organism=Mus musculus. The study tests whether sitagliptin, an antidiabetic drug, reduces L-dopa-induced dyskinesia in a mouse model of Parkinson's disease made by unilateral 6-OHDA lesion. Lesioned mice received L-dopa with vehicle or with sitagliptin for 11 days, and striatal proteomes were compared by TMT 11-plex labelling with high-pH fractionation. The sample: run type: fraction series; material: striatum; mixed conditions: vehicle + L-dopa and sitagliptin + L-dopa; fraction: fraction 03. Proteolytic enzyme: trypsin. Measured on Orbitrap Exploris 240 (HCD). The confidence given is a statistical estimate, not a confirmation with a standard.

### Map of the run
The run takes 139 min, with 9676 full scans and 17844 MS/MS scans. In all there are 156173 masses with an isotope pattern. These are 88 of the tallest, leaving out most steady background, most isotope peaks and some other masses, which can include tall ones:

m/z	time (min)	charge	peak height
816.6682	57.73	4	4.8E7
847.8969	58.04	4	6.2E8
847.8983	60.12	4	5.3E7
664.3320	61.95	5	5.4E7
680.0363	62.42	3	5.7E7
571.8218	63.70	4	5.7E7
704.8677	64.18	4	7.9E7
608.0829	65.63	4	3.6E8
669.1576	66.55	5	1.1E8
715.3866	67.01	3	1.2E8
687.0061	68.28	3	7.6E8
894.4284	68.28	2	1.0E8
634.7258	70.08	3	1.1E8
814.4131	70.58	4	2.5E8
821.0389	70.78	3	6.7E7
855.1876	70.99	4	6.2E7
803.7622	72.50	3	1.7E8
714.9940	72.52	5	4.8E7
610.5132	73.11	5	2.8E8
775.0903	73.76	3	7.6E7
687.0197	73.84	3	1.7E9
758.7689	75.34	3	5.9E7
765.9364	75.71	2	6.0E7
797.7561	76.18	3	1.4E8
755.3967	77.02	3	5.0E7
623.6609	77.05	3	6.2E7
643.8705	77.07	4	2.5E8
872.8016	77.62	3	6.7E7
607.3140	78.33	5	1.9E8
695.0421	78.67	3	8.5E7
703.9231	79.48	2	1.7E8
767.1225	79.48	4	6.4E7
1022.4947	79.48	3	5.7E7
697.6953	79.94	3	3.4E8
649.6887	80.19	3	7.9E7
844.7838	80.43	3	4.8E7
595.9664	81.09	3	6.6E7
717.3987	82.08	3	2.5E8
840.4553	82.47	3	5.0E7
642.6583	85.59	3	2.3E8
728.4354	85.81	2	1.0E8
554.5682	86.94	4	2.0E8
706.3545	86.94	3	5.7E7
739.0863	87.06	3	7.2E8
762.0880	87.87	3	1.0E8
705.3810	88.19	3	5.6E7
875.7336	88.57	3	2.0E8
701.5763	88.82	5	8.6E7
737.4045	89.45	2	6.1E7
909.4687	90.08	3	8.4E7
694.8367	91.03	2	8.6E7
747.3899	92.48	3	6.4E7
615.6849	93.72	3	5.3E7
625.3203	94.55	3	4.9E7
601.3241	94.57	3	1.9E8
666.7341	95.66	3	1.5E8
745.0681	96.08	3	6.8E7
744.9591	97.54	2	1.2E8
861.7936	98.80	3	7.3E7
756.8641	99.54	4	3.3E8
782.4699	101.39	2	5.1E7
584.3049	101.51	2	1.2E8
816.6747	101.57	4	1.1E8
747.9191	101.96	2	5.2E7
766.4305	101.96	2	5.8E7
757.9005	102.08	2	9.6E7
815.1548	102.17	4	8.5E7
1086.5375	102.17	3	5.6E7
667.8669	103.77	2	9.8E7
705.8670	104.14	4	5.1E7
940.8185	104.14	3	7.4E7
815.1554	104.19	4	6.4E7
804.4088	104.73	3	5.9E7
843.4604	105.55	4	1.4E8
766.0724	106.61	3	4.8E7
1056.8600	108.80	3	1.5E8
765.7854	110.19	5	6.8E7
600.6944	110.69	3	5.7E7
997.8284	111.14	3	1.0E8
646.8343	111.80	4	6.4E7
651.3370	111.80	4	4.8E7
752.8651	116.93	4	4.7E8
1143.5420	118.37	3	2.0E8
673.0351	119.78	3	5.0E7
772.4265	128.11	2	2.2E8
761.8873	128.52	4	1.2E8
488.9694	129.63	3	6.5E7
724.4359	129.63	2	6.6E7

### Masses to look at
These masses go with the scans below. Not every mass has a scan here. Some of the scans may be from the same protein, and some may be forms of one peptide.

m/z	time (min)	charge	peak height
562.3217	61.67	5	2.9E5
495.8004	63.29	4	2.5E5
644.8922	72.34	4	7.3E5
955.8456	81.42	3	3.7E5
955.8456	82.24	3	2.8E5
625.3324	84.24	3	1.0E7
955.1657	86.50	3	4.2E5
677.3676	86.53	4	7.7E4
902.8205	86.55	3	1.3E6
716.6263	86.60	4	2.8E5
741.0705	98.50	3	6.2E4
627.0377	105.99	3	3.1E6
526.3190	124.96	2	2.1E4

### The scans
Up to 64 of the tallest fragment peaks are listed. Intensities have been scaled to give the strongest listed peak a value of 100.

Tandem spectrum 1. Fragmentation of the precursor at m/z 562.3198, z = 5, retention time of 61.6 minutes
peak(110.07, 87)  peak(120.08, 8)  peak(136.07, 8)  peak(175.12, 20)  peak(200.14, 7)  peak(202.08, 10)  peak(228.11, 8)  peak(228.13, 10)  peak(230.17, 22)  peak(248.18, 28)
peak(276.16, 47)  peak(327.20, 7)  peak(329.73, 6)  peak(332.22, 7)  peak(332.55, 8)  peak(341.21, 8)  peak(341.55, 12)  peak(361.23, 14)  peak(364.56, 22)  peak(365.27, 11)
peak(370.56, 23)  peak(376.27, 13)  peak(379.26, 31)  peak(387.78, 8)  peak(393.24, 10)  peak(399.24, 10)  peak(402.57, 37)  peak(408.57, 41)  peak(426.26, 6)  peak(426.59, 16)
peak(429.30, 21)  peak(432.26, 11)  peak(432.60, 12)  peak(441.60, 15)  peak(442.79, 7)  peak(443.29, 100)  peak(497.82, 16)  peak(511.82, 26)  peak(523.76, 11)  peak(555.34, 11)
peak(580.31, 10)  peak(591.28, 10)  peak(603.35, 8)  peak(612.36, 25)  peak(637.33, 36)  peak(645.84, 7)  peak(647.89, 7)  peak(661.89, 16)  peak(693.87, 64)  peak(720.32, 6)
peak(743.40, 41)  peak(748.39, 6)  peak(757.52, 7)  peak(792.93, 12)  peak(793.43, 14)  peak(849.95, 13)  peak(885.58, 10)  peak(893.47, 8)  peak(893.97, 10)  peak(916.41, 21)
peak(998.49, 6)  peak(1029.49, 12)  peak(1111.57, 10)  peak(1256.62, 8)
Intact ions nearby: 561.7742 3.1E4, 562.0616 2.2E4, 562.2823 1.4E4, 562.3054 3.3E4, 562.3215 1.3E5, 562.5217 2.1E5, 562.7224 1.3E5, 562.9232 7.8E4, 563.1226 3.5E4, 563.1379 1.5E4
Likeliest peptide: [TMT6plex]-K[TMT6plex]AVQHSNVVINLIGREWETR
Confidence: 99%
Protein: NADH dehydrogenase [ubiquinone] 1 alpha subcomplex subunit 9, mitochondrial (Ndufa9, Q9DC69)
Peak annotations:
peak(110.07, 87)(immonium H)  peak(120.08, 8)(unknown)  peak(136.07, 8)(unknown)  peak(175.12, 20)(y1)  peak(200.14, 7)(int(VQ-CO))  peak(202.08, 10)(int(SN))  peak(228.11, 8)(unknown)  peak(228.13, 10)(int(VQ))  peak(230.17, 22)(whole tag)  peak(248.18, 28)(unknown)
peak(276.16, 47)(y2)  peak(327.20, 7)(int(VIN))  peak(329.73, 6)(b2++)  peak(332.22, 7)(unknown)  peak(332.55, 8)(unknown)  peak(341.21, 8)(int(INL))  peak(341.55, 12)(b5+++)  peak(361.23, 14)(unknown)  peak(364.56, 22)(unknown)  peak(365.27, 11)(unknown)
peak(370.56, 23)(b6+++)  peak(376.27, 13)(unknown)  peak(379.26, 31)(b3++)  peak(387.78, 8)(unknown)  peak(393.24, 10)(unknown)  peak(399.24, 10)(unknown)  peak(402.57, 37)(unknown)  peak(408.57, 41)(b7+++)  peak(426.26, 6)(unknown)  peak(426.59, 16)(unknown)
peak(429.30, 21)(unknown)  peak(432.26, 11)(unknown)  peak(432.60, 12)(unknown)  peak(441.60, 15)(b8+++)  peak(442.79, 7)(unknown)  peak(443.29, 100)(b4++)  peak(497.82, 16)(unknown)  peak(511.82, 26)(b5++)  peak(523.76, 11)(y8++)  peak(555.34, 11)(b6++)
peak(580.31, 10)(y9++)  peak(591.28, 10)(y4)  peak(603.35, 8)(b7-H2O++)  peak(612.36, 25)(b7++)  peak(637.33, 36)(y10++)  peak(645.84, 7)(unknown)  peak(647.89, 7)(unknown)  peak(661.89, 16)(b8++)  peak(693.87, 64)(y11++)  peak(720.32, 6)(y5)
peak(743.40, 41)(y12++)  peak(748.39, 6)(unknown)  peak(757.52, 7)(b3)  peak(792.93, 12)(y13++)  peak(793.43, 14)(y13++ isotope)  peak(849.95, 13)(y14++)  peak(885.58, 10)(b4)  peak(893.47, 8)(y15++)  peak(893.97, 10)(y15++ isotope)  peak(916.41, 21)(y7-NH3)
peak(998.49, 6)(unknown)  peak(1029.49, 12)(y8-NH3)  peak(1111.57, 10)(unknown)  peak(1256.62, 8)(y10-NH3)

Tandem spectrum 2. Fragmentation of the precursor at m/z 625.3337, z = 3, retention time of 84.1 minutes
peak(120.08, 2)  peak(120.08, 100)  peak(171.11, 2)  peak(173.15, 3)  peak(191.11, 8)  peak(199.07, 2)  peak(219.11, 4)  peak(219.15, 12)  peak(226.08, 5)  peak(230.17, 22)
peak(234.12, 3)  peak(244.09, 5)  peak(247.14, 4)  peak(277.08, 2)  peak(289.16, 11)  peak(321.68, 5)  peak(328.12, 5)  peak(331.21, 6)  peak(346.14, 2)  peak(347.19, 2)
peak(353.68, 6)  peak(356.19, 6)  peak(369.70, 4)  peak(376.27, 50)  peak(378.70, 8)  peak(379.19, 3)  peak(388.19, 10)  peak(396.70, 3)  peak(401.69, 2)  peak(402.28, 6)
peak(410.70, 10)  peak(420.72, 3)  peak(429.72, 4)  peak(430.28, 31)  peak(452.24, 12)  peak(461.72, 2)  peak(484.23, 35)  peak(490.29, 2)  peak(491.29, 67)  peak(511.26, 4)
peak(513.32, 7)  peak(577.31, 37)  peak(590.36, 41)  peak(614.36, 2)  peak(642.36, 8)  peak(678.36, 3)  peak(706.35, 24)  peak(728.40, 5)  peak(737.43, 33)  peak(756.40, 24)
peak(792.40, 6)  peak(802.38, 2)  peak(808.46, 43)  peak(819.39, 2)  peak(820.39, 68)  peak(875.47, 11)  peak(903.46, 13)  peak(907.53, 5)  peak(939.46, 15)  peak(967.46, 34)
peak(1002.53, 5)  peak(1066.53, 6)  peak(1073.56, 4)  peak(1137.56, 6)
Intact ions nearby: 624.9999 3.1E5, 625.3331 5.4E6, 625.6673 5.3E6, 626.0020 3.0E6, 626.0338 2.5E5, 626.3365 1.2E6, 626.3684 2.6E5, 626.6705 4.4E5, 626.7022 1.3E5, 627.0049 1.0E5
Likeliest peptide: [TMT6plex]-TVM[Oxidation]ENFVAFVDK[TMT6plex]
Confidence: 99%
Protein: Albumin (ALB, P02769, Bos taurus), a common contaminant
Peak annotations:
peak(120.08, 2)(unknown)  peak(120.08, 100)(immonium F)  peak(171.11, 2)(int(VA))  peak(173.15, 3)(unknown)  peak(191.11, 8)(int(AF-CO))  peak(199.07, 2)(unknown)  peak(219.11, 4)(int(AF))  peak(219.15, 12)(int(FV-CO))  peak(226.08, 5)(int(EN-H2O))  peak(230.17, 22)(whole tag)
peak(234.12, 3)(unknown)  peak(244.09, 5)(int(EN))  peak(247.14, 4)(int(FV))  peak(277.08, 2)(int(M[Oxidation]E))  peak(289.16, 11)(unknown)  peak(321.68, 5)(unknown)  peak(328.12, 5)(unknown)  peak(331.21, 6)(b1)  peak(346.14, 2)(unknown)  peak(347.19, 2)(unknown)
peak(353.68, 6)(unknown)  peak(356.19, 6)(unknown)  peak(369.70, 4)(unknown)  peak(376.27, 50)(y1)  peak(378.70, 8)(unknown)  peak(379.19, 3)(unknown)  peak(388.19, 10)(unknown)  peak(396.70, 3)(unknown)  peak(401.69, 2)(unknown)  peak(402.28, 6)(a2)
peak(410.70, 10)(unknown)  peak(420.72, 3)(unknown)  peak(429.72, 4)(unknown)  peak(430.28, 31)(b2)  peak(452.24, 12)(unknown)  peak(461.72, 2)(unknown)  peak(484.23, 35)(unknown)  peak(490.29, 2)(unknown)  peak(491.29, 67)(y2)  peak(511.26, 4)(unknown)
peak(513.32, 7)(b3-CH4SO)  peak(577.31, 37)(b3)  peak(590.36, 41)(y3)  peak(614.36, 2)(unknown)  peak(642.36, 8)(b4-CH4SO)  peak(678.36, 3)(a4)  peak(706.35, 24)(b4)  peak(728.40, 5)(unknown)  peak(737.43, 33)(y4)  peak(756.40, 24)(b5-CH4SO)
peak(792.40, 6)(a5)  peak(802.38, 2)(b5-H2O)  peak(808.46, 43)(y5)  peak(819.39, 2)(unknown)  peak(820.39, 68)(b5)  peak(875.47, 11)(unknown)  peak(903.46, 13)(b6-CH4SO)  peak(907.53, 5)(y6)  peak(939.46, 15)(a6)  peak(967.46, 34)(b6)
peak(1002.53, 5)(b7-CH4SO)  peak(1066.53, 6)(b7)  peak(1073.56, 4)(b8-CH4SO)  peak(1137.56, 6)(b8)

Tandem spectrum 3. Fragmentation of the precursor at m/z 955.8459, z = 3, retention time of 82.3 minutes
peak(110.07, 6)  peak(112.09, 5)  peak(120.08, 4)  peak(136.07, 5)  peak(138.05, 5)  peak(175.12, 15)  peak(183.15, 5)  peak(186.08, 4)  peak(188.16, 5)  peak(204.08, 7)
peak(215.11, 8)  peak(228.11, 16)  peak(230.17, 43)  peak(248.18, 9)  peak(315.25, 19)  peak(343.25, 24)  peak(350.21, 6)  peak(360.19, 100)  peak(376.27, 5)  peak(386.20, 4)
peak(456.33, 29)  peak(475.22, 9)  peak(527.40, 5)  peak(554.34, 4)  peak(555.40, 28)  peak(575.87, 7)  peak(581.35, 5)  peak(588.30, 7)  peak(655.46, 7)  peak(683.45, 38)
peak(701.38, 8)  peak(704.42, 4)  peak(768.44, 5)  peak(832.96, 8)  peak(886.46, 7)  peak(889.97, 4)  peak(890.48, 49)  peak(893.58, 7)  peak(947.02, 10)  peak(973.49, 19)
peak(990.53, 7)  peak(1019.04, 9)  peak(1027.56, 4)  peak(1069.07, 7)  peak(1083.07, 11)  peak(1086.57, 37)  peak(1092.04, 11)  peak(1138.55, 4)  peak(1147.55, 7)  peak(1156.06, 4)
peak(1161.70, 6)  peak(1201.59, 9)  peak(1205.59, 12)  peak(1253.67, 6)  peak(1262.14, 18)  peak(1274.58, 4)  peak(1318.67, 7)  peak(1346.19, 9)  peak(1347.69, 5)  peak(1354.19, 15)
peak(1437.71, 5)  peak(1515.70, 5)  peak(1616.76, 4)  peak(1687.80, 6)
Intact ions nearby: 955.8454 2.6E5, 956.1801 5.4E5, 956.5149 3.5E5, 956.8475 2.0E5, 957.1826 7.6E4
Likeliest peptide: [TMT6plex]-LLVQPIREATGQEDISGQLIN[Deamidated]GAGR
Confidence: 99%
Protein: WD repeat-containing protein 81 (Wdr81, Q5ND34)
Peak annotations:
peak(110.07, 6)(unknown)  peak(112.09, 5)(immonium R-NH3)  peak(120.08, 4)(unknown)  peak(136.07, 5)(unknown)  peak(138.05, 5)(unknown)  peak(175.12, 15)(y1)  peak(183.15, 5)(unknown)  peak(186.08, 4)(int(GQ))  peak(188.16, 5)(unknown)  peak(204.08, 7)(unknown)
peak(215.11, 8)(y2-NH3)  peak(228.11, 16)(unknown)  peak(230.17, 43)(whole tag)  peak(248.18, 9)(unknown)  peak(315.25, 19)(a1)  peak(343.25, 24)(b1)  peak(350.21, 6)(unknown)  peak(360.19, 100)(y4)  peak(376.27, 5)(unknown)  peak(386.20, 4)(int(ISGQ))
peak(456.33, 29)(b2)  peak(475.22, 9)(y5)  peak(527.40, 5)(a3)  peak(554.34, 4)(unknown)  peak(555.40, 28)(b3)  peak(575.87, 7)(unknown)  peak(581.35, 5)(b8-NH3++)  peak(588.30, 7)(y6)  peak(655.46, 7)(a4)  peak(683.45, 38)(b4)
peak(701.38, 8)(y7)  peak(704.42, 4)(b11++)  peak(768.44, 5)(b12++)  peak(832.96, 8)(b13++)  peak(886.46, 7)(y9)  peak(889.97, 4)(unknown)  peak(890.48, 49)(b14++)  peak(893.58, 7)(b6)  peak(947.02, 10)(b15++)  peak(973.49, 19)(y10)
peak(990.53, 7)(b16++)  peak(1019.04, 9)(b17++)  peak(1027.56, 4)(unknown)  peak(1069.07, 7)(unknown)  peak(1083.07, 11)(b18++)  peak(1086.57, 37)(y11)  peak(1092.04, 11)(y21++)  peak(1138.55, 4)(unknown)  peak(1147.55, 7)(y22-NH3++)  peak(1156.06, 4)(y22++)
peak(1161.70, 6)(b8-NH3)  peak(1201.59, 9)(y12)  peak(1205.59, 12)(y23++)  peak(1253.67, 6)(b21++)  peak(1262.14, 18)(y24++)  peak(1274.58, 4)(unknown)  peak(1318.67, 7)(unknown)  peak(1346.19, 9)(unknown)  peak(1347.69, 5)(unknown)  peak(1354.19, 15)(unknown)
peak(1437.71, 5)(unknown)  peak(1515.70, 5)(y15)  peak(1616.76, 4)(y16)  peak(1687.80, 6)(y17)

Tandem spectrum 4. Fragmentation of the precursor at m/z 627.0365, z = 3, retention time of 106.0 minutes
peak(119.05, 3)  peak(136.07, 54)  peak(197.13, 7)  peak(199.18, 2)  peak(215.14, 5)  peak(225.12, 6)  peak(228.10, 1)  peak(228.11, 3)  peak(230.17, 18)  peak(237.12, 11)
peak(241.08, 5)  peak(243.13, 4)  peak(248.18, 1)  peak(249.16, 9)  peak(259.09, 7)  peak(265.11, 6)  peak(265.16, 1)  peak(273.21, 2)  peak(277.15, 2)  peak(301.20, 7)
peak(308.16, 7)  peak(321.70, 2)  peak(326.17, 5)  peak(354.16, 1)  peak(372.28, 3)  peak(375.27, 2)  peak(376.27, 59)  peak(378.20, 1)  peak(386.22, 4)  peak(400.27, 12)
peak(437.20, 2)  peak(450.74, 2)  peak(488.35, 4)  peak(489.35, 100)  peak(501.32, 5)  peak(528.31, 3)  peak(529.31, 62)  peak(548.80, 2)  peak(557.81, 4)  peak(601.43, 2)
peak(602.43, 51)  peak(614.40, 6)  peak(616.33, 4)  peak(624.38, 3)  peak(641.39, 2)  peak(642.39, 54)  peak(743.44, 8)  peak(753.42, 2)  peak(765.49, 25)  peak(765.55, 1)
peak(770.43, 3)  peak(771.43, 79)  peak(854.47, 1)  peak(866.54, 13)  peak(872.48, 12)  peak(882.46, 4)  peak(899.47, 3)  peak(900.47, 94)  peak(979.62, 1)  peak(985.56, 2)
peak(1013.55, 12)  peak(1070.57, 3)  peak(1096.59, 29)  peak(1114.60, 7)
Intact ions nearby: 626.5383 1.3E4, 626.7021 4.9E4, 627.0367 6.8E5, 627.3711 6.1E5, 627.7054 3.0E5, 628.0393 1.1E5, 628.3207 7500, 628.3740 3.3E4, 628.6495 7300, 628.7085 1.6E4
Likeliest peptide: [TMT6plex]-AVEIEELTYIIK[TMT6plex]
Confidence: 99%
Protein: Syntaxin-5 (Stx5, Q8K1E0)
Peak annotations:
peak(119.05, 3)(unknown)  peak(136.07, 54)(immonium Y)  peak(197.13, 7)(int(LT-H2O))  peak(199.18, 2)(unknown)  peak(215.14, 5)(int(LT))  peak(225.12, 6)(int(EI-H2O))  peak(228.10, 1)(unknown)  peak(228.11, 3)(unknown)  peak(230.17, 18)(whole tag)  peak(237.12, 11)(int(TY-CO))
peak(241.08, 5)(int(EE-H2O))  peak(243.13, 4)(int(EI))  peak(248.18, 1)(unknown)  peak(249.16, 9)(int(YI-CO))  peak(259.09, 7)(int(EE))  peak(265.11, 6)(int(TY))  peak(265.16, 1)(unknown)  peak(273.21, 2)(a1)  peak(277.15, 2)(int(YI))  peak(301.20, 7)(b1)
peak(308.16, 7)(unknown)  peak(321.70, 2)(unknown)  peak(326.17, 5)(unknown)  peak(354.16, 1)(unknown)  peak(372.28, 3)(a2)  peak(375.27, 2)(unknown)  peak(376.27, 59)(y1)  peak(378.20, 1)(int(LTY))  peak(386.22, 4)(unknown)  peak(400.27, 12)(b2)
peak(437.20, 2)(unknown)  peak(450.74, 2)(unknown)  peak(488.35, 4)(unknown)  peak(489.35, 100)(y2)  peak(501.32, 5)(a3)  peak(528.31, 3)(unknown)  peak(529.31, 62)(b3)  peak(548.80, 2)(unknown)  peak(557.81, 4)(unknown)  peak(601.43, 2)(unknown)
peak(602.43, 51)(y3)  peak(614.40, 6)(a4)  peak(616.33, 4)(unknown)  peak(624.38, 3)(b4-H2O)  peak(641.39, 2)(unknown)  peak(642.39, 54)(b4)  peak(743.44, 8)(a5)  peak(753.42, 2)(b5-H2O)  peak(765.49, 25)(y4)  peak(765.55, 1)(unknown)
peak(770.43, 3)(unknown)  peak(771.43, 79)(b5)  peak(854.47, 1)(unknown)  peak(866.54, 13)(y5)  peak(872.48, 12)(a6)  peak(882.46, 4)(b6-H2O)  peak(899.47, 3)(unknown)  peak(900.47, 94)(b6)  peak(979.62, 1)(y6)  peak(985.56, 2)(a7)
peak(1013.55, 12)(b7)  peak(1070.57, 3)(unknown)  peak(1096.59, 29)(b8-H2O)  peak(1114.60, 7)(b8)

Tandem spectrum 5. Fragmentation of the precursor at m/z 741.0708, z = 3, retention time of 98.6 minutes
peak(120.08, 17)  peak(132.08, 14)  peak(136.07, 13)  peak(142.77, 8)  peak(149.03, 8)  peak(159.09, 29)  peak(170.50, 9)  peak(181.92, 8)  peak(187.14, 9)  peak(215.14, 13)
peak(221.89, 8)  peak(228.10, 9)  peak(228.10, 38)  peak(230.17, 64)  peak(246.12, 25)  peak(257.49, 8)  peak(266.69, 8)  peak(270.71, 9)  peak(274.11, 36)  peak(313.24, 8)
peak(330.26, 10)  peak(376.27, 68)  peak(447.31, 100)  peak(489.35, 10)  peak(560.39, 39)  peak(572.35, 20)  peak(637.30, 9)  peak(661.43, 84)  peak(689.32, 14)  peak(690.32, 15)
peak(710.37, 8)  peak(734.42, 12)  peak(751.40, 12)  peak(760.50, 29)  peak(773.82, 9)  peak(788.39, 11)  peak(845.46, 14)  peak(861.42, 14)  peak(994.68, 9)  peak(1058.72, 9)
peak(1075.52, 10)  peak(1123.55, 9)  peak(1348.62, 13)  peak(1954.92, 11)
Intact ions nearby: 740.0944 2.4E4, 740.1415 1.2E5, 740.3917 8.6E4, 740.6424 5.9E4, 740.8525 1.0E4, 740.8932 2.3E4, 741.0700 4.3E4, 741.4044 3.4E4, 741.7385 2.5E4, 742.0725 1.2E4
Likeliest peptide: SWVDK[TMT6plex]MQEDLVTLAK[TMT6plex]
Confidence: 99%
Protein: Voltage-dependent calcium channel subunit alpha-2/delta-1 (Cacna2d1, O08532)
Peak annotations:
peak(120.08, 17)(unknown)  peak(132.08, 14)(unknown)  peak(136.07, 13)(unknown)  peak(142.77, 8)(unknown)  peak(149.03, 8)(unknown)  peak(159.09, 29)(immonium W)  peak(170.50, 9)(unknown)  peak(181.92, 8)(unknown)  peak(187.14, 9)(int(TL-CO))  peak(215.14, 13)(int(TL))
peak(221.89, 8)(unknown)  peak(228.10, 9)(unknown)  peak(228.10, 38)(unknown)  peak(230.17, 64)(whole tag)  peak(246.12, 25)(a2)  peak(257.49, 8)(unknown)  peak(266.69, 8)(unknown)  peak(270.71, 9)(unknown)  peak(274.11, 36)(b2)  peak(313.24, 8)(unknown)
peak(330.26, 10)(unknown)  peak(376.27, 68)(y1)  peak(447.31, 100)(y2)  peak(489.35, 10)(unknown)  peak(560.39, 39)(y3)  peak(572.35, 20)(int(VDK[TMT6plex]))  peak(637.30, 9)(unknown)  peak(661.43, 84)(y4)  peak(689.32, 14)(unknown)  peak(690.32, 15)(unknown)
peak(710.37, 8)(unknown)  peak(734.42, 12)(unknown)  peak(751.40, 12)(unknown)  peak(760.50, 29)(y5)  peak(773.82, 9)(unknown)  peak(788.39, 11)(unknown)  peak(845.46, 14)(b5)  peak(861.42, 14)(unknown)  peak(994.68, 9)(unknown)  peak(1058.72, 9)(unknown)
peak(1075.52, 10)(unknown)  peak(1123.55, 9)(unknown)  peak(1348.62, 13)(b9)  peak(1954.92, 11)(unknown)

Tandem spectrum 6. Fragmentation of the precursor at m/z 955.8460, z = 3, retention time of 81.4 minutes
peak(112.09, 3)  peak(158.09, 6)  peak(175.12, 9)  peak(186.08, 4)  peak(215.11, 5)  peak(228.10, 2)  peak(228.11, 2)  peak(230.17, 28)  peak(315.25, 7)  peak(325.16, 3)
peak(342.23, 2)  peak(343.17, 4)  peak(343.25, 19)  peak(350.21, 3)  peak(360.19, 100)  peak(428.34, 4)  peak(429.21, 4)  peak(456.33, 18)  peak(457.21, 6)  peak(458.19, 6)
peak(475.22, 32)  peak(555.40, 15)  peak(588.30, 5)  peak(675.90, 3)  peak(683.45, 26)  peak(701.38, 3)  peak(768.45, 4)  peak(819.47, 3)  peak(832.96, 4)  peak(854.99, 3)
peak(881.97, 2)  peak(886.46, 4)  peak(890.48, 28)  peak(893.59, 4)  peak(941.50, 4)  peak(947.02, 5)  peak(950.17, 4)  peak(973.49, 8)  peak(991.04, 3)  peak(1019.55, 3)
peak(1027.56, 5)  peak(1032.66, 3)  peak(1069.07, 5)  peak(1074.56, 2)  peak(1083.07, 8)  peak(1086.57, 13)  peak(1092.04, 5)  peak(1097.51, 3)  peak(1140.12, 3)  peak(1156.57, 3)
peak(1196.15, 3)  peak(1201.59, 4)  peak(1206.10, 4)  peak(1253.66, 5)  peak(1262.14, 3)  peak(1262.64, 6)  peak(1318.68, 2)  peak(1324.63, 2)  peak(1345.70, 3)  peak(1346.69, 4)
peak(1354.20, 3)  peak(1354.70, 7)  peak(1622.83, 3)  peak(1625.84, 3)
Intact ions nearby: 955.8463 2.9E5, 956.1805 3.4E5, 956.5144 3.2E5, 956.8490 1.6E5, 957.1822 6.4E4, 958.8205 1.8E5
The same precursor as scan 3. Recurring here: that scan's y6, y7, y9, y10, y11, y12, y21++ and y24++.
Likeliest peptide: [TMT6plex]-LLVQPIREATGQEDISGQLIN[Deamidated]GAGR
Confidence: 99%
Protein: WD repeat-containing protein 81 (Wdr81, Q5ND34)
Peak annotations:
peak(112.09, 3)(immonium R-NH3)  peak(158.09, 6)(y1-NH3)  peak(175.12, 9)(y1)  peak(186.08, 4)(int(GQ))  peak(215.11, 5)(y2-NH3)  peak(228.10, 2)(unknown)  peak(228.11, 2)(unknown)  peak(230.17, 28)(whole tag)  peak(315.25, 7)(a1)  peak(325.16, 3)(unknown)
peak(342.23, 2)(unknown)  peak(343.17, 4)(y4-NH3)  peak(343.25, 19)(b1)  peak(350.21, 3)(unknown)  peak(360.19, 100)(y4)  peak(428.34, 4)(a2)  peak(429.21, 4)(unknown)  peak(456.33, 18)(b2)  peak(457.21, 6)(unknown)  peak(458.19, 6)(y5-NH3)
peak(475.22, 32)(y5)  peak(555.40, 15)(b3)  peak(588.30, 5)(y6)  peak(675.90, 3)(b10++)  peak(683.45, 26)(b4)  peak(701.38, 3)(y7)  peak(768.45, 4)(b12++)  peak(819.47, 3)(unknown)  peak(832.96, 4)(b13++)  peak(854.99, 3)(unknown)
peak(881.97, 2)(b14-NH3++)  peak(886.46, 4)(y9)  peak(890.48, 28)(b14++)  peak(893.59, 4)(b6)  peak(941.50, 4)(unknown)  peak(947.02, 5)(b15++)  peak(950.17, 4)(parent-NH3+++)  peak(973.49, 8)(y10)  peak(991.04, 3)(unknown)  peak(1019.55, 3)(unknown)
peak(1027.56, 5)(unknown)  peak(1032.66, 3)(b7-NH3)  peak(1069.07, 5)(unknown)  peak(1074.56, 2)(b18-NH3++)  peak(1083.07, 8)(b18++)  peak(1086.57, 13)(y11)  peak(1092.04, 5)(y21++)  peak(1097.51, 3)(unknown)  peak(1140.12, 3)(unknown)  peak(1156.57, 3)(unknown)
peak(1196.15, 3)(b20++)  peak(1201.59, 4)(y12)  peak(1206.10, 4)(unknown)  peak(1253.66, 5)(b21++)  peak(1262.14, 3)(y24++)  peak(1262.64, 6)(y24++ isotope)  peak(1318.68, 2)(unknown)  peak(1324.63, 2)(unknown)  peak(1345.70, 3)(unknown)  peak(1346.69, 4)(unknown)
peak(1354.20, 3)(unknown)  peak(1354.70, 7)(unknown)  peak(1622.83, 3)(unknown)  peak(1625.84, 3)(unknown)

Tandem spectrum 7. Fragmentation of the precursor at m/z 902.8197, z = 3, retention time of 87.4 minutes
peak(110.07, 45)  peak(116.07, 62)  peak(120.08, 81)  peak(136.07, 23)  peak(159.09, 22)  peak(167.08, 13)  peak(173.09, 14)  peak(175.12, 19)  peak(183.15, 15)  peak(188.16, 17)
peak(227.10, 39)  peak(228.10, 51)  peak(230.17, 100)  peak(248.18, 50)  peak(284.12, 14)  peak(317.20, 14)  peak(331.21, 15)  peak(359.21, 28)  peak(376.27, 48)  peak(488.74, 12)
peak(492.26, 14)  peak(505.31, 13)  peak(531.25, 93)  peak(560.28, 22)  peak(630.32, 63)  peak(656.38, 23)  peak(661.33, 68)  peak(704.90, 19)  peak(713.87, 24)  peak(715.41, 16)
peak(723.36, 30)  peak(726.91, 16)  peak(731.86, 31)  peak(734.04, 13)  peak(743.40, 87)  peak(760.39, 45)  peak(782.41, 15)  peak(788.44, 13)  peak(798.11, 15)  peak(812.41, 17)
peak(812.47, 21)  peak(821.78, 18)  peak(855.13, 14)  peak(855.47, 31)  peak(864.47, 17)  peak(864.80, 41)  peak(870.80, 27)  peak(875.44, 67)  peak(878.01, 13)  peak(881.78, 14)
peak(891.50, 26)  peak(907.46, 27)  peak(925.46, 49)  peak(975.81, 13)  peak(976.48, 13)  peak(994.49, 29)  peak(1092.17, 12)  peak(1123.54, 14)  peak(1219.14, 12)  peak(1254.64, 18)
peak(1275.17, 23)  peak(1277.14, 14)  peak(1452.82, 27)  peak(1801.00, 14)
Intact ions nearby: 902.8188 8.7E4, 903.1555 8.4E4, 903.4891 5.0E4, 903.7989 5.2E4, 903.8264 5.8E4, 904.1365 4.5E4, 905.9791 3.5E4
Likeliest peptide: [TMT6plex]-ESNTVFSFLGLK[TMT6plex]PRPASTAEP
Confidence: 90%
Protein: SH3 domain-binding glutamic acid-rich-like protein 2 (Sh3bgrl2, Q8BG73)
Peak annotations:
peak(110.07, 45)(unknown)  peak(116.07, 62)(y1)  peak(120.08, 81)(immonium F)  peak(136.07, 23)(unknown)  peak(159.09, 22)(unknown)  peak(167.08, 13)(unknown)  peak(173.09, 14)(unknown)  peak(175.12, 19)(unknown)  peak(183.15, 15)(unknown)  peak(188.16, 17)(unknown)
peak(227.10, 39)(y2-H2O)  peak(228.10, 51)(unknown)  peak(230.17, 100)(whole tag)  peak(248.18, 50)(unknown)  peak(284.12, 14)(unknown)  peak(317.20, 14)(unknown)  peak(331.21, 15)(a1)  peak(359.21, 28)(b1)  peak(376.27, 48)(unknown)  peak(488.74, 12)(unknown)
peak(492.26, 14)(unknown)  peak(505.31, 13)(unknown)  peak(531.25, 93)(unknown)  peak(560.28, 22)(b3)  peak(630.32, 63)(unknown)  peak(656.38, 23)(unknown)  peak(661.33, 68)(b4)  peak(704.90, 19)(unknown)  peak(713.87, 24)(unknown)  peak(715.41, 16)(unknown)
peak(723.36, 30)(unknown)  peak(726.91, 16)(y12++)  peak(731.86, 31)(unknown)  peak(734.04, 13)(unknown)  peak(743.40, 87)(unknown)  peak(760.39, 45)(b5)  peak(782.41, 15)(unknown)  peak(788.44, 13)(unknown)  peak(798.11, 15)(unknown)  peak(812.41, 17)(unknown)
peak(812.47, 21)(unknown)  peak(821.78, 18)(unknown)  peak(855.13, 14)(unknown)  peak(855.47, 31)(unknown)  peak(864.47, 17)(unknown)  peak(864.80, 41)(unknown)  peak(870.80, 27)(unknown)  peak(875.44, 67)(unknown)  peak(878.01, 13)(unknown)  peak(881.78, 14)(unknown)
peak(891.50, 26)(b12++)  peak(907.46, 27)(b6)  peak(925.46, 49)(y9)  peak(975.81, 13)(unknown)  peak(976.48, 13)(b7-H2O)  peak(994.49, 29)(b7)  peak(1092.17, 12)(unknown)  peak(1123.54, 14)(b8-H2O)  peak(1219.14, 12)(unknown)  peak(1254.64, 18)(b9)
peak(1275.17, 23)(unknown)  peak(1277.14, 14)(unknown)  peak(1452.82, 27)(y12)  peak(1801.00, 14)(unknown)

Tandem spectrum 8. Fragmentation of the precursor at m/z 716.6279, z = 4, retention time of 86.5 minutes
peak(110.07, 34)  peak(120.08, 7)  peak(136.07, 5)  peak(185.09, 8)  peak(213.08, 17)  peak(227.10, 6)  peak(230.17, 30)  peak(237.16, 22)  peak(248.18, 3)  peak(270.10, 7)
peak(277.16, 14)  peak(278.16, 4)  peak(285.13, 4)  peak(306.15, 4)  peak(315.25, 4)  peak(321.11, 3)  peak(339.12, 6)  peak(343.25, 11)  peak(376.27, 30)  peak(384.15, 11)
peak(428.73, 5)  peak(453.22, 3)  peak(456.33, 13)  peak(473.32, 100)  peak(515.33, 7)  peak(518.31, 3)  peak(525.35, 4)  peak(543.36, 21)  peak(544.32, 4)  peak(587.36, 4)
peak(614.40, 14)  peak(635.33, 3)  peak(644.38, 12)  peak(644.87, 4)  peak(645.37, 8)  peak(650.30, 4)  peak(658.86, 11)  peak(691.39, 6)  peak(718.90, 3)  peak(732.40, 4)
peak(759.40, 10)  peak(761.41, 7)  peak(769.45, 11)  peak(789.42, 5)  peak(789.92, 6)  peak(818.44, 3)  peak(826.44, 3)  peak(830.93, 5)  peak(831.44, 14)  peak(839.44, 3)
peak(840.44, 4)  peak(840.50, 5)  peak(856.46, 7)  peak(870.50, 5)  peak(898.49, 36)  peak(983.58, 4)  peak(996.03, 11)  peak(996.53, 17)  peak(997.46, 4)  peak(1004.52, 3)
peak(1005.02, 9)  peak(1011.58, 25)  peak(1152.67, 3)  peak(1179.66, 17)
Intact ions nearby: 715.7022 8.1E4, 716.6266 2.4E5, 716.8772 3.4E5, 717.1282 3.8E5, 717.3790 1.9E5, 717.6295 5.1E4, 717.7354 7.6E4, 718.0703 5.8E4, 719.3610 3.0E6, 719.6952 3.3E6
Likeliest peptide: [TMT6plex]-LISPEELPAHFGGTLTDPDGNPK[TMT6plex]
Confidence: 99%
Protein: SEC14-like 3 (S. cerevisiae) (Sec14l3, Q5SQ27)
Peak annotations:
peak(110.07, 34)(immonium H)  peak(120.08, 7)(immonium F)  peak(136.07, 5)(unknown)  peak(185.09, 8)(int(SP))  peak(213.08, 17)(int(DP))  peak(227.10, 6)(int(PE))  peak(230.17, 30)(whole tag)  peak(237.16, 22)(y2++)  peak(248.18, 3)(unknown)  peak(270.10, 7)(int(PDG))
peak(277.16, 14)(unknown)  peak(278.16, 4)(unknown)  peak(285.13, 4)(int(HF))  peak(306.15, 4)(int(PAH))  peak(315.25, 4)(a1)  peak(321.11, 3)(unknown)  peak(339.12, 6)(unknown)  peak(343.25, 11)(b1)  peak(376.27, 30)(y1)  peak(384.15, 11)(int(PDGN))
peak(428.73, 5)(y6++)  peak(453.22, 3)(int(PAHF))  peak(456.33, 13)(b2)  peak(473.32, 100)(y2)  peak(515.33, 7)(unknown)  peak(518.31, 3)(unknown)  peak(525.35, 4)(b3-H2O)  peak(543.36, 21)(b3)  peak(544.32, 4)(unknown)  peak(587.36, 4)(y3)
peak(614.40, 14)(unknown)  peak(635.33, 3)(y10-NH3++)  peak(644.38, 12)(y4)  peak(644.87, 4)(unknown)  peak(645.37, 8)(unknown)  peak(650.30, 4)(unknown)  peak(658.86, 11)(b10++)  peak(691.39, 6)(unknown)  peak(718.90, 3)(unknown)  peak(732.40, 4)(b11++)
peak(759.40, 10)(y5)  peak(761.41, 7)(unknown)  peak(769.45, 11)(b5)  peak(789.42, 5)(b13++)  peak(789.92, 6)(b13++ isotope)  peak(818.44, 3)(unknown)  peak(826.44, 3)(unknown)  peak(830.93, 5)(b14-H2O++)  peak(831.44, 14)(unknown)  peak(839.44, 3)(y6-NH3)
peak(840.44, 4)(unknown)  peak(840.50, 5)(unknown)  peak(856.46, 7)(y6)  peak(870.50, 5)(a6)  peak(898.49, 36)(b6)  peak(983.58, 4)(a7)  peak(996.03, 11)(unknown)  peak(996.53, 17)(unknown)  peak(997.46, 4)(unknown)  peak(1004.52, 3)(b17++)
peak(1005.02, 9)(unknown)  peak(1011.58, 25)(b7)  peak(1152.67, 3)(unknown)  peak(1179.66, 17)(b9)

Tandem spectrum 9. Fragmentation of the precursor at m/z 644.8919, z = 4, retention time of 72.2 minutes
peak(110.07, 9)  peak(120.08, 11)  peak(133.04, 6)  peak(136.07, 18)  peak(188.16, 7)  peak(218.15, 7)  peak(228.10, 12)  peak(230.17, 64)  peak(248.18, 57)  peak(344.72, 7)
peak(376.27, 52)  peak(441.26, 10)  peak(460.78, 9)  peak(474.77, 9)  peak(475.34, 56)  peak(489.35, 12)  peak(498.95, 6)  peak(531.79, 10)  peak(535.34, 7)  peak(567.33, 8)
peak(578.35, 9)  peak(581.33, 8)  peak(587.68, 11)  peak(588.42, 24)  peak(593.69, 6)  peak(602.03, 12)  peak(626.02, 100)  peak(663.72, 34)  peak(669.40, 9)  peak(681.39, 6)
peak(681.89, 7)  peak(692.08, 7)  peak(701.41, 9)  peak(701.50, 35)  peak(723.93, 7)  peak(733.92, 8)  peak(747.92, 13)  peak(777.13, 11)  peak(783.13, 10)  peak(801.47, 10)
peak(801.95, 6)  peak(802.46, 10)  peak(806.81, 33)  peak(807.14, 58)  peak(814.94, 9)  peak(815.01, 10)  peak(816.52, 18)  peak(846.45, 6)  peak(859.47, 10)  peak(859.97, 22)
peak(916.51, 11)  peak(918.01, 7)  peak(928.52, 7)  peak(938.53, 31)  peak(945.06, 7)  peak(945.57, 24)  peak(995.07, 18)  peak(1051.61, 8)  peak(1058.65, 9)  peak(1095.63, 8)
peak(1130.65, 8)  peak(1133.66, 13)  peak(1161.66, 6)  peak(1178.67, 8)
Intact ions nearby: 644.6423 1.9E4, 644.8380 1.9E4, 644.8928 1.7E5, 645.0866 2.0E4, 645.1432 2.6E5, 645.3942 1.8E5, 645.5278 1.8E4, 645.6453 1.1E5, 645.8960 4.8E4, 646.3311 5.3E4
Likeliest peptide: [TMT6plex]-TLLNK[TMT6plex]AIHFYESLIVK[TMT6plex]
Confidence: 45%
Protein: Histone demethylase UTY (Uty, P79457), if the peptide is right
Peak annotations:
peak(110.07, 9)(immonium H)  peak(120.08, 11)(immonium F)  peak(133.04, 6)(unknown)  peak(136.07, 18)(immonium Y)  peak(188.16, 7)(unknown)  peak(218.15, 7)(unknown)  peak(228.10, 12)(unknown)  peak(230.17, 64)(whole tag)  peak(248.18, 57)(unknown)  peak(344.72, 7)(unknown)
peak(376.27, 52)(y1)  peak(441.26, 10)(unknown)  peak(460.78, 9)(unknown)  peak(474.77, 9)(unknown)  peak(475.34, 56)(y2)  peak(489.35, 12)(unknown)  peak(498.95, 6)(unknown)  peak(531.79, 10)(unknown)  peak(535.34, 7)(unknown)  peak(567.33, 8)(unknown)
peak(578.35, 9)(unknown)  peak(581.33, 8)(unknown)  peak(587.68, 11)(unknown)  peak(588.42, 24)(y3)  peak(593.69, 6)(unknown)  peak(602.03, 12)(unknown)  peak(626.02, 100)(b12+++)  peak(663.72, 34)(b13+++)  peak(669.40, 9)(unknown)  peak(681.39, 6)(unknown)
peak(681.89, 7)(unknown)  peak(692.08, 7)(unknown)  peak(701.41, 9)(b14+++)  peak(701.50, 35)(y4)  peak(723.93, 7)(unknown)  peak(733.92, 8)(unknown)  peak(747.92, 13)(unknown)  peak(777.13, 11)(unknown)  peak(783.13, 10)(unknown)  peak(801.47, 10)(unknown)
peak(801.95, 6)(unknown)  peak(802.46, 10)(unknown)  peak(806.81, 33)(unknown)  peak(807.14, 58)(unknown)  peak(814.94, 9)(unknown)  peak(815.01, 10)(unknown)  peak(816.52, 18)(unknown)  peak(846.45, 6)(unknown)  peak(859.47, 10)(unknown)  peak(859.97, 22)(unknown)
peak(916.51, 11)(unknown)  peak(918.01, 7)(unknown)  peak(928.52, 7)(unknown)  peak(938.53, 31)(b12++)  peak(945.06, 7)(y12-NH3++)  peak(945.57, 24)(unknown)  peak(995.07, 18)(b13++)  peak(1051.61, 8)(b14++)  peak(1058.65, 9)(unknown)  peak(1095.63, 8)(unknown)
peak(1130.65, 8)(unknown)  peak(1133.66, 13)(unknown)  peak(1161.66, 6)(unknown)  peak(1178.67, 8)(unknown)

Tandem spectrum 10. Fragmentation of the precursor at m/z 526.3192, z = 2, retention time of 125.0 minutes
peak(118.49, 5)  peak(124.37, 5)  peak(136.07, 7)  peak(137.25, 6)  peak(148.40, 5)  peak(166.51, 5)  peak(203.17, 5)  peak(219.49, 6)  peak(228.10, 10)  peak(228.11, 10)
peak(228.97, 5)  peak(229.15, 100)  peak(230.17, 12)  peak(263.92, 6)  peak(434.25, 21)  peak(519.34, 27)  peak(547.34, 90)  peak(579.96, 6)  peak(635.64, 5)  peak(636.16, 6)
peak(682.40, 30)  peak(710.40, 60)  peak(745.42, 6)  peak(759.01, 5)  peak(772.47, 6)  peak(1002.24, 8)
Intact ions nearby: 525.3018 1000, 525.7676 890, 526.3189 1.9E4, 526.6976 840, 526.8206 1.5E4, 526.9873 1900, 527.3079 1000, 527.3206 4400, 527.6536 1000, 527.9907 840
Likeliest peptide: [TMT6plex]-FGLYLPL
Confidence: 80%
Protein: Electrogenic aspartate/glutamate antiporter SLC25A13, mitochondrial (Slc25a13, Q9QXX4), if the peptide is right
Peak annotations:
peak(118.49, 5)(unknown)  peak(124.37, 5)(unknown)  peak(136.07, 7)(immonium Y)  peak(137.25, 6)(unknown)  peak(148.40, 5)(unknown)  peak(166.51, 5)(unknown)  peak(203.17, 5)(unknown)  peak(219.49, 6)(unknown)  peak(228.10, 10)(unknown)  peak(228.11, 10)(unknown)
peak(228.97, 5)(unknown)  peak(229.15, 100)(y2)  peak(230.17, 12)(unknown)  peak(263.92, 6)(unknown)  peak(434.25, 21)(b2)  peak(519.34, 27)(a3)  peak(547.34, 90)(b3)  peak(579.96, 6)(unknown)  peak(635.64, 5)(unknown)  peak(636.16, 6)(unknown)
peak(682.40, 30)(unknown)  peak(710.40, 60)(b4)  peak(745.42, 6)(unknown)  peak(759.01, 5)(unknown)  peak(772.47, 6)(unknown)  peak(1002.24, 8)(unknown)

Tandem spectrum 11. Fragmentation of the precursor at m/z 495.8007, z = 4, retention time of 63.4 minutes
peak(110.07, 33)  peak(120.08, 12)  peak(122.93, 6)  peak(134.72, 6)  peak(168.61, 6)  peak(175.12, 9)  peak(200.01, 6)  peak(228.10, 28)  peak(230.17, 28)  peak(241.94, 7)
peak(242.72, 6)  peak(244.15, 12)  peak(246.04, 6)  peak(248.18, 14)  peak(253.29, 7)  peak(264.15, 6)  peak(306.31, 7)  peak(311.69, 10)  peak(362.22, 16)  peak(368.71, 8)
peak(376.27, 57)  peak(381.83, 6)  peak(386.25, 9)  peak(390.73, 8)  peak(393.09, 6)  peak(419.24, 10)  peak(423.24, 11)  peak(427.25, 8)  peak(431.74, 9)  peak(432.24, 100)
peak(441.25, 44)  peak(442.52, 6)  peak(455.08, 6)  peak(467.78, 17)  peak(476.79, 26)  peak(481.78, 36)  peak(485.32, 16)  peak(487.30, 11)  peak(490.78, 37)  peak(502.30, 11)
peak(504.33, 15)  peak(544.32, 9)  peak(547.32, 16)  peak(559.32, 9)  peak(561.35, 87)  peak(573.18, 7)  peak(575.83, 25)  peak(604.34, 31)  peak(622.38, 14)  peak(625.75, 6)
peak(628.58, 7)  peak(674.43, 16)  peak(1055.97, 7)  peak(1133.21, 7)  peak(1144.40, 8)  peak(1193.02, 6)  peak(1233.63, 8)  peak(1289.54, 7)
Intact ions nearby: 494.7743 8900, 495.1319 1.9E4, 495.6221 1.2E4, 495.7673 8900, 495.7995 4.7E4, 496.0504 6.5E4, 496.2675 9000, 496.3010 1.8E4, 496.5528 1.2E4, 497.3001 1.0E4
Likeliest peptide: [TMT6plex]-VGVHTGTVLGGVLGQK[TMT6plex]
Confidence: 99%
Protein: Adenylate cyclase type 3 (Adcy3, Q8VHH7)
Peak annotations:
peak(110.07, 33)(immonium H)  peak(120.08, 12)(unknown)  peak(122.93, 6)(unknown)  peak(134.72, 6)(unknown)  peak(168.61, 6)(unknown)  peak(175.12, 9)(unknown)  peak(200.01, 6)(unknown)  peak(228.10, 28)(unknown)  peak(230.17, 28)(whole tag)  peak(241.94, 7)(unknown)
peak(242.72, 6)(unknown)  peak(244.15, 12)(y2-NH3++)  peak(246.04, 6)(unknown)  peak(248.18, 14)(unknown)  peak(253.29, 7)(unknown)  peak(264.15, 6)(unknown)  peak(306.31, 7)(unknown)  peak(311.69, 10)(b4++)  peak(362.22, 16)(b5++)  peak(368.71, 8)(unknown)
peak(376.27, 57)(y1)  peak(381.83, 6)(unknown)  peak(386.25, 9)(b2)  peak(390.73, 8)(b6++)  peak(393.09, 6)(unknown)  peak(419.24, 10)(unknown)  peak(423.24, 11)(unknown)  peak(427.25, 8)(unknown)  peak(431.74, 9)(unknown)  peak(432.24, 100)(b7-H2O++)
peak(441.25, 44)(b7++)  peak(442.52, 6)(unknown)  peak(455.08, 6)(unknown)  peak(467.78, 17)(unknown)  peak(476.79, 26)(unknown)  peak(481.78, 36)(b8-H2O++)  peak(485.32, 16)(b3)  peak(487.30, 11)(y2-NH3)  peak(490.78, 37)(b8++)  peak(502.30, 11)(unknown)
peak(504.33, 15)(y2)  peak(544.32, 9)(y3-NH3)  peak(547.32, 16)(b9++)  peak(559.32, 9)(unknown)  peak(561.35, 87)(y3)  peak(573.18, 7)(unknown)  peak(575.83, 25)(b10++)  peak(604.34, 31)(b11++)  peak(622.38, 14)(b4)  peak(625.75, 6)(unknown)
peak(628.58, 7)(unknown)  peak(674.43, 16)(y4)  peak(1055.97, 7)(unknown)  peak(1133.21, 7)(unknown)  peak(1144.40, 8)(unknown)  peak(1193.02, 6)(unknown)  peak(1233.63, 8)(unknown)  peak(1289.54, 7)(unknown)

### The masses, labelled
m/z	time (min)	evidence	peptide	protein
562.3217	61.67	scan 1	[TMT6plex]-K[TMT6plex]AVQHSNVVINLIGREWETR	Ndufa9
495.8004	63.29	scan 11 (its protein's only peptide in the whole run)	[TMT6plex]-VGVHTGTVLGGVLGQK[TMT6plex]	Adcy3 (rests on one peptide)
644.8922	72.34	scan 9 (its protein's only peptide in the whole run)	[TMT6plex]-TLLNK[TMT6plex]AIHFYESLIVK[TMT6plex] (only a guess)	Uty, if the peptide is right (rests on one peptide)
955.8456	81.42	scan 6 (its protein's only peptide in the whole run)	[TMT6plex]-LLVQPIREATGQEDISGQLIN[Deamidated]GAGR	Wdr81 (rests on one peptide)
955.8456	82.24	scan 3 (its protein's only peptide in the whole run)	[TMT6plex]-LLVQPIREATGQEDISGQLIN[Deamidated]GAGR	Wdr81 (rests on one peptide)
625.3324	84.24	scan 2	[TMT6plex]-TVM[Oxidation]ENFVAFVDK[TMT6plex]	ALB of Bos taurus, a contaminant
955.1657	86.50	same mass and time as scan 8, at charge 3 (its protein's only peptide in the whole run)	[TMT6plex]-LISPEELPAHFGGTLTDPDGNPK[TMT6plex]	Sec14l3 (rests on one peptide)
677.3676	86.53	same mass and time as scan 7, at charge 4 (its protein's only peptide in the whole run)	[TMT6plex]-ESNTVFSFLGLK[TMT6plex]PRPASTAEP	Sh3bgrl2 (rests on one peptide)
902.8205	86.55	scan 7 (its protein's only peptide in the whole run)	[TMT6plex]-ESNTVFSFLGLK[TMT6plex]PRPASTAEP	Sh3bgrl2 (rests on one peptide)
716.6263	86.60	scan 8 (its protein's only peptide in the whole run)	[TMT6plex]-LISPEELPAHFGGTLTDPDGNPK[TMT6plex]	Sec14l3 (rests on one peptide)
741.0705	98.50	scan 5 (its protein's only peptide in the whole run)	SWVDK[TMT6plex]MQEDLVTLAK[TMT6plex]	Cacna2d1 (rests on one peptide)
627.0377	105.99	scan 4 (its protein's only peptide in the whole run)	[TMT6plex]-AVEIEELTYIIK[TMT6plex]	Stx5 (rests on one peptide)
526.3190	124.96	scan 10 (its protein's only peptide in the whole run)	[TMT6plex]-FGLYLPL (uncertain)	Slc25a13, if the peptide is right (rests on one peptide)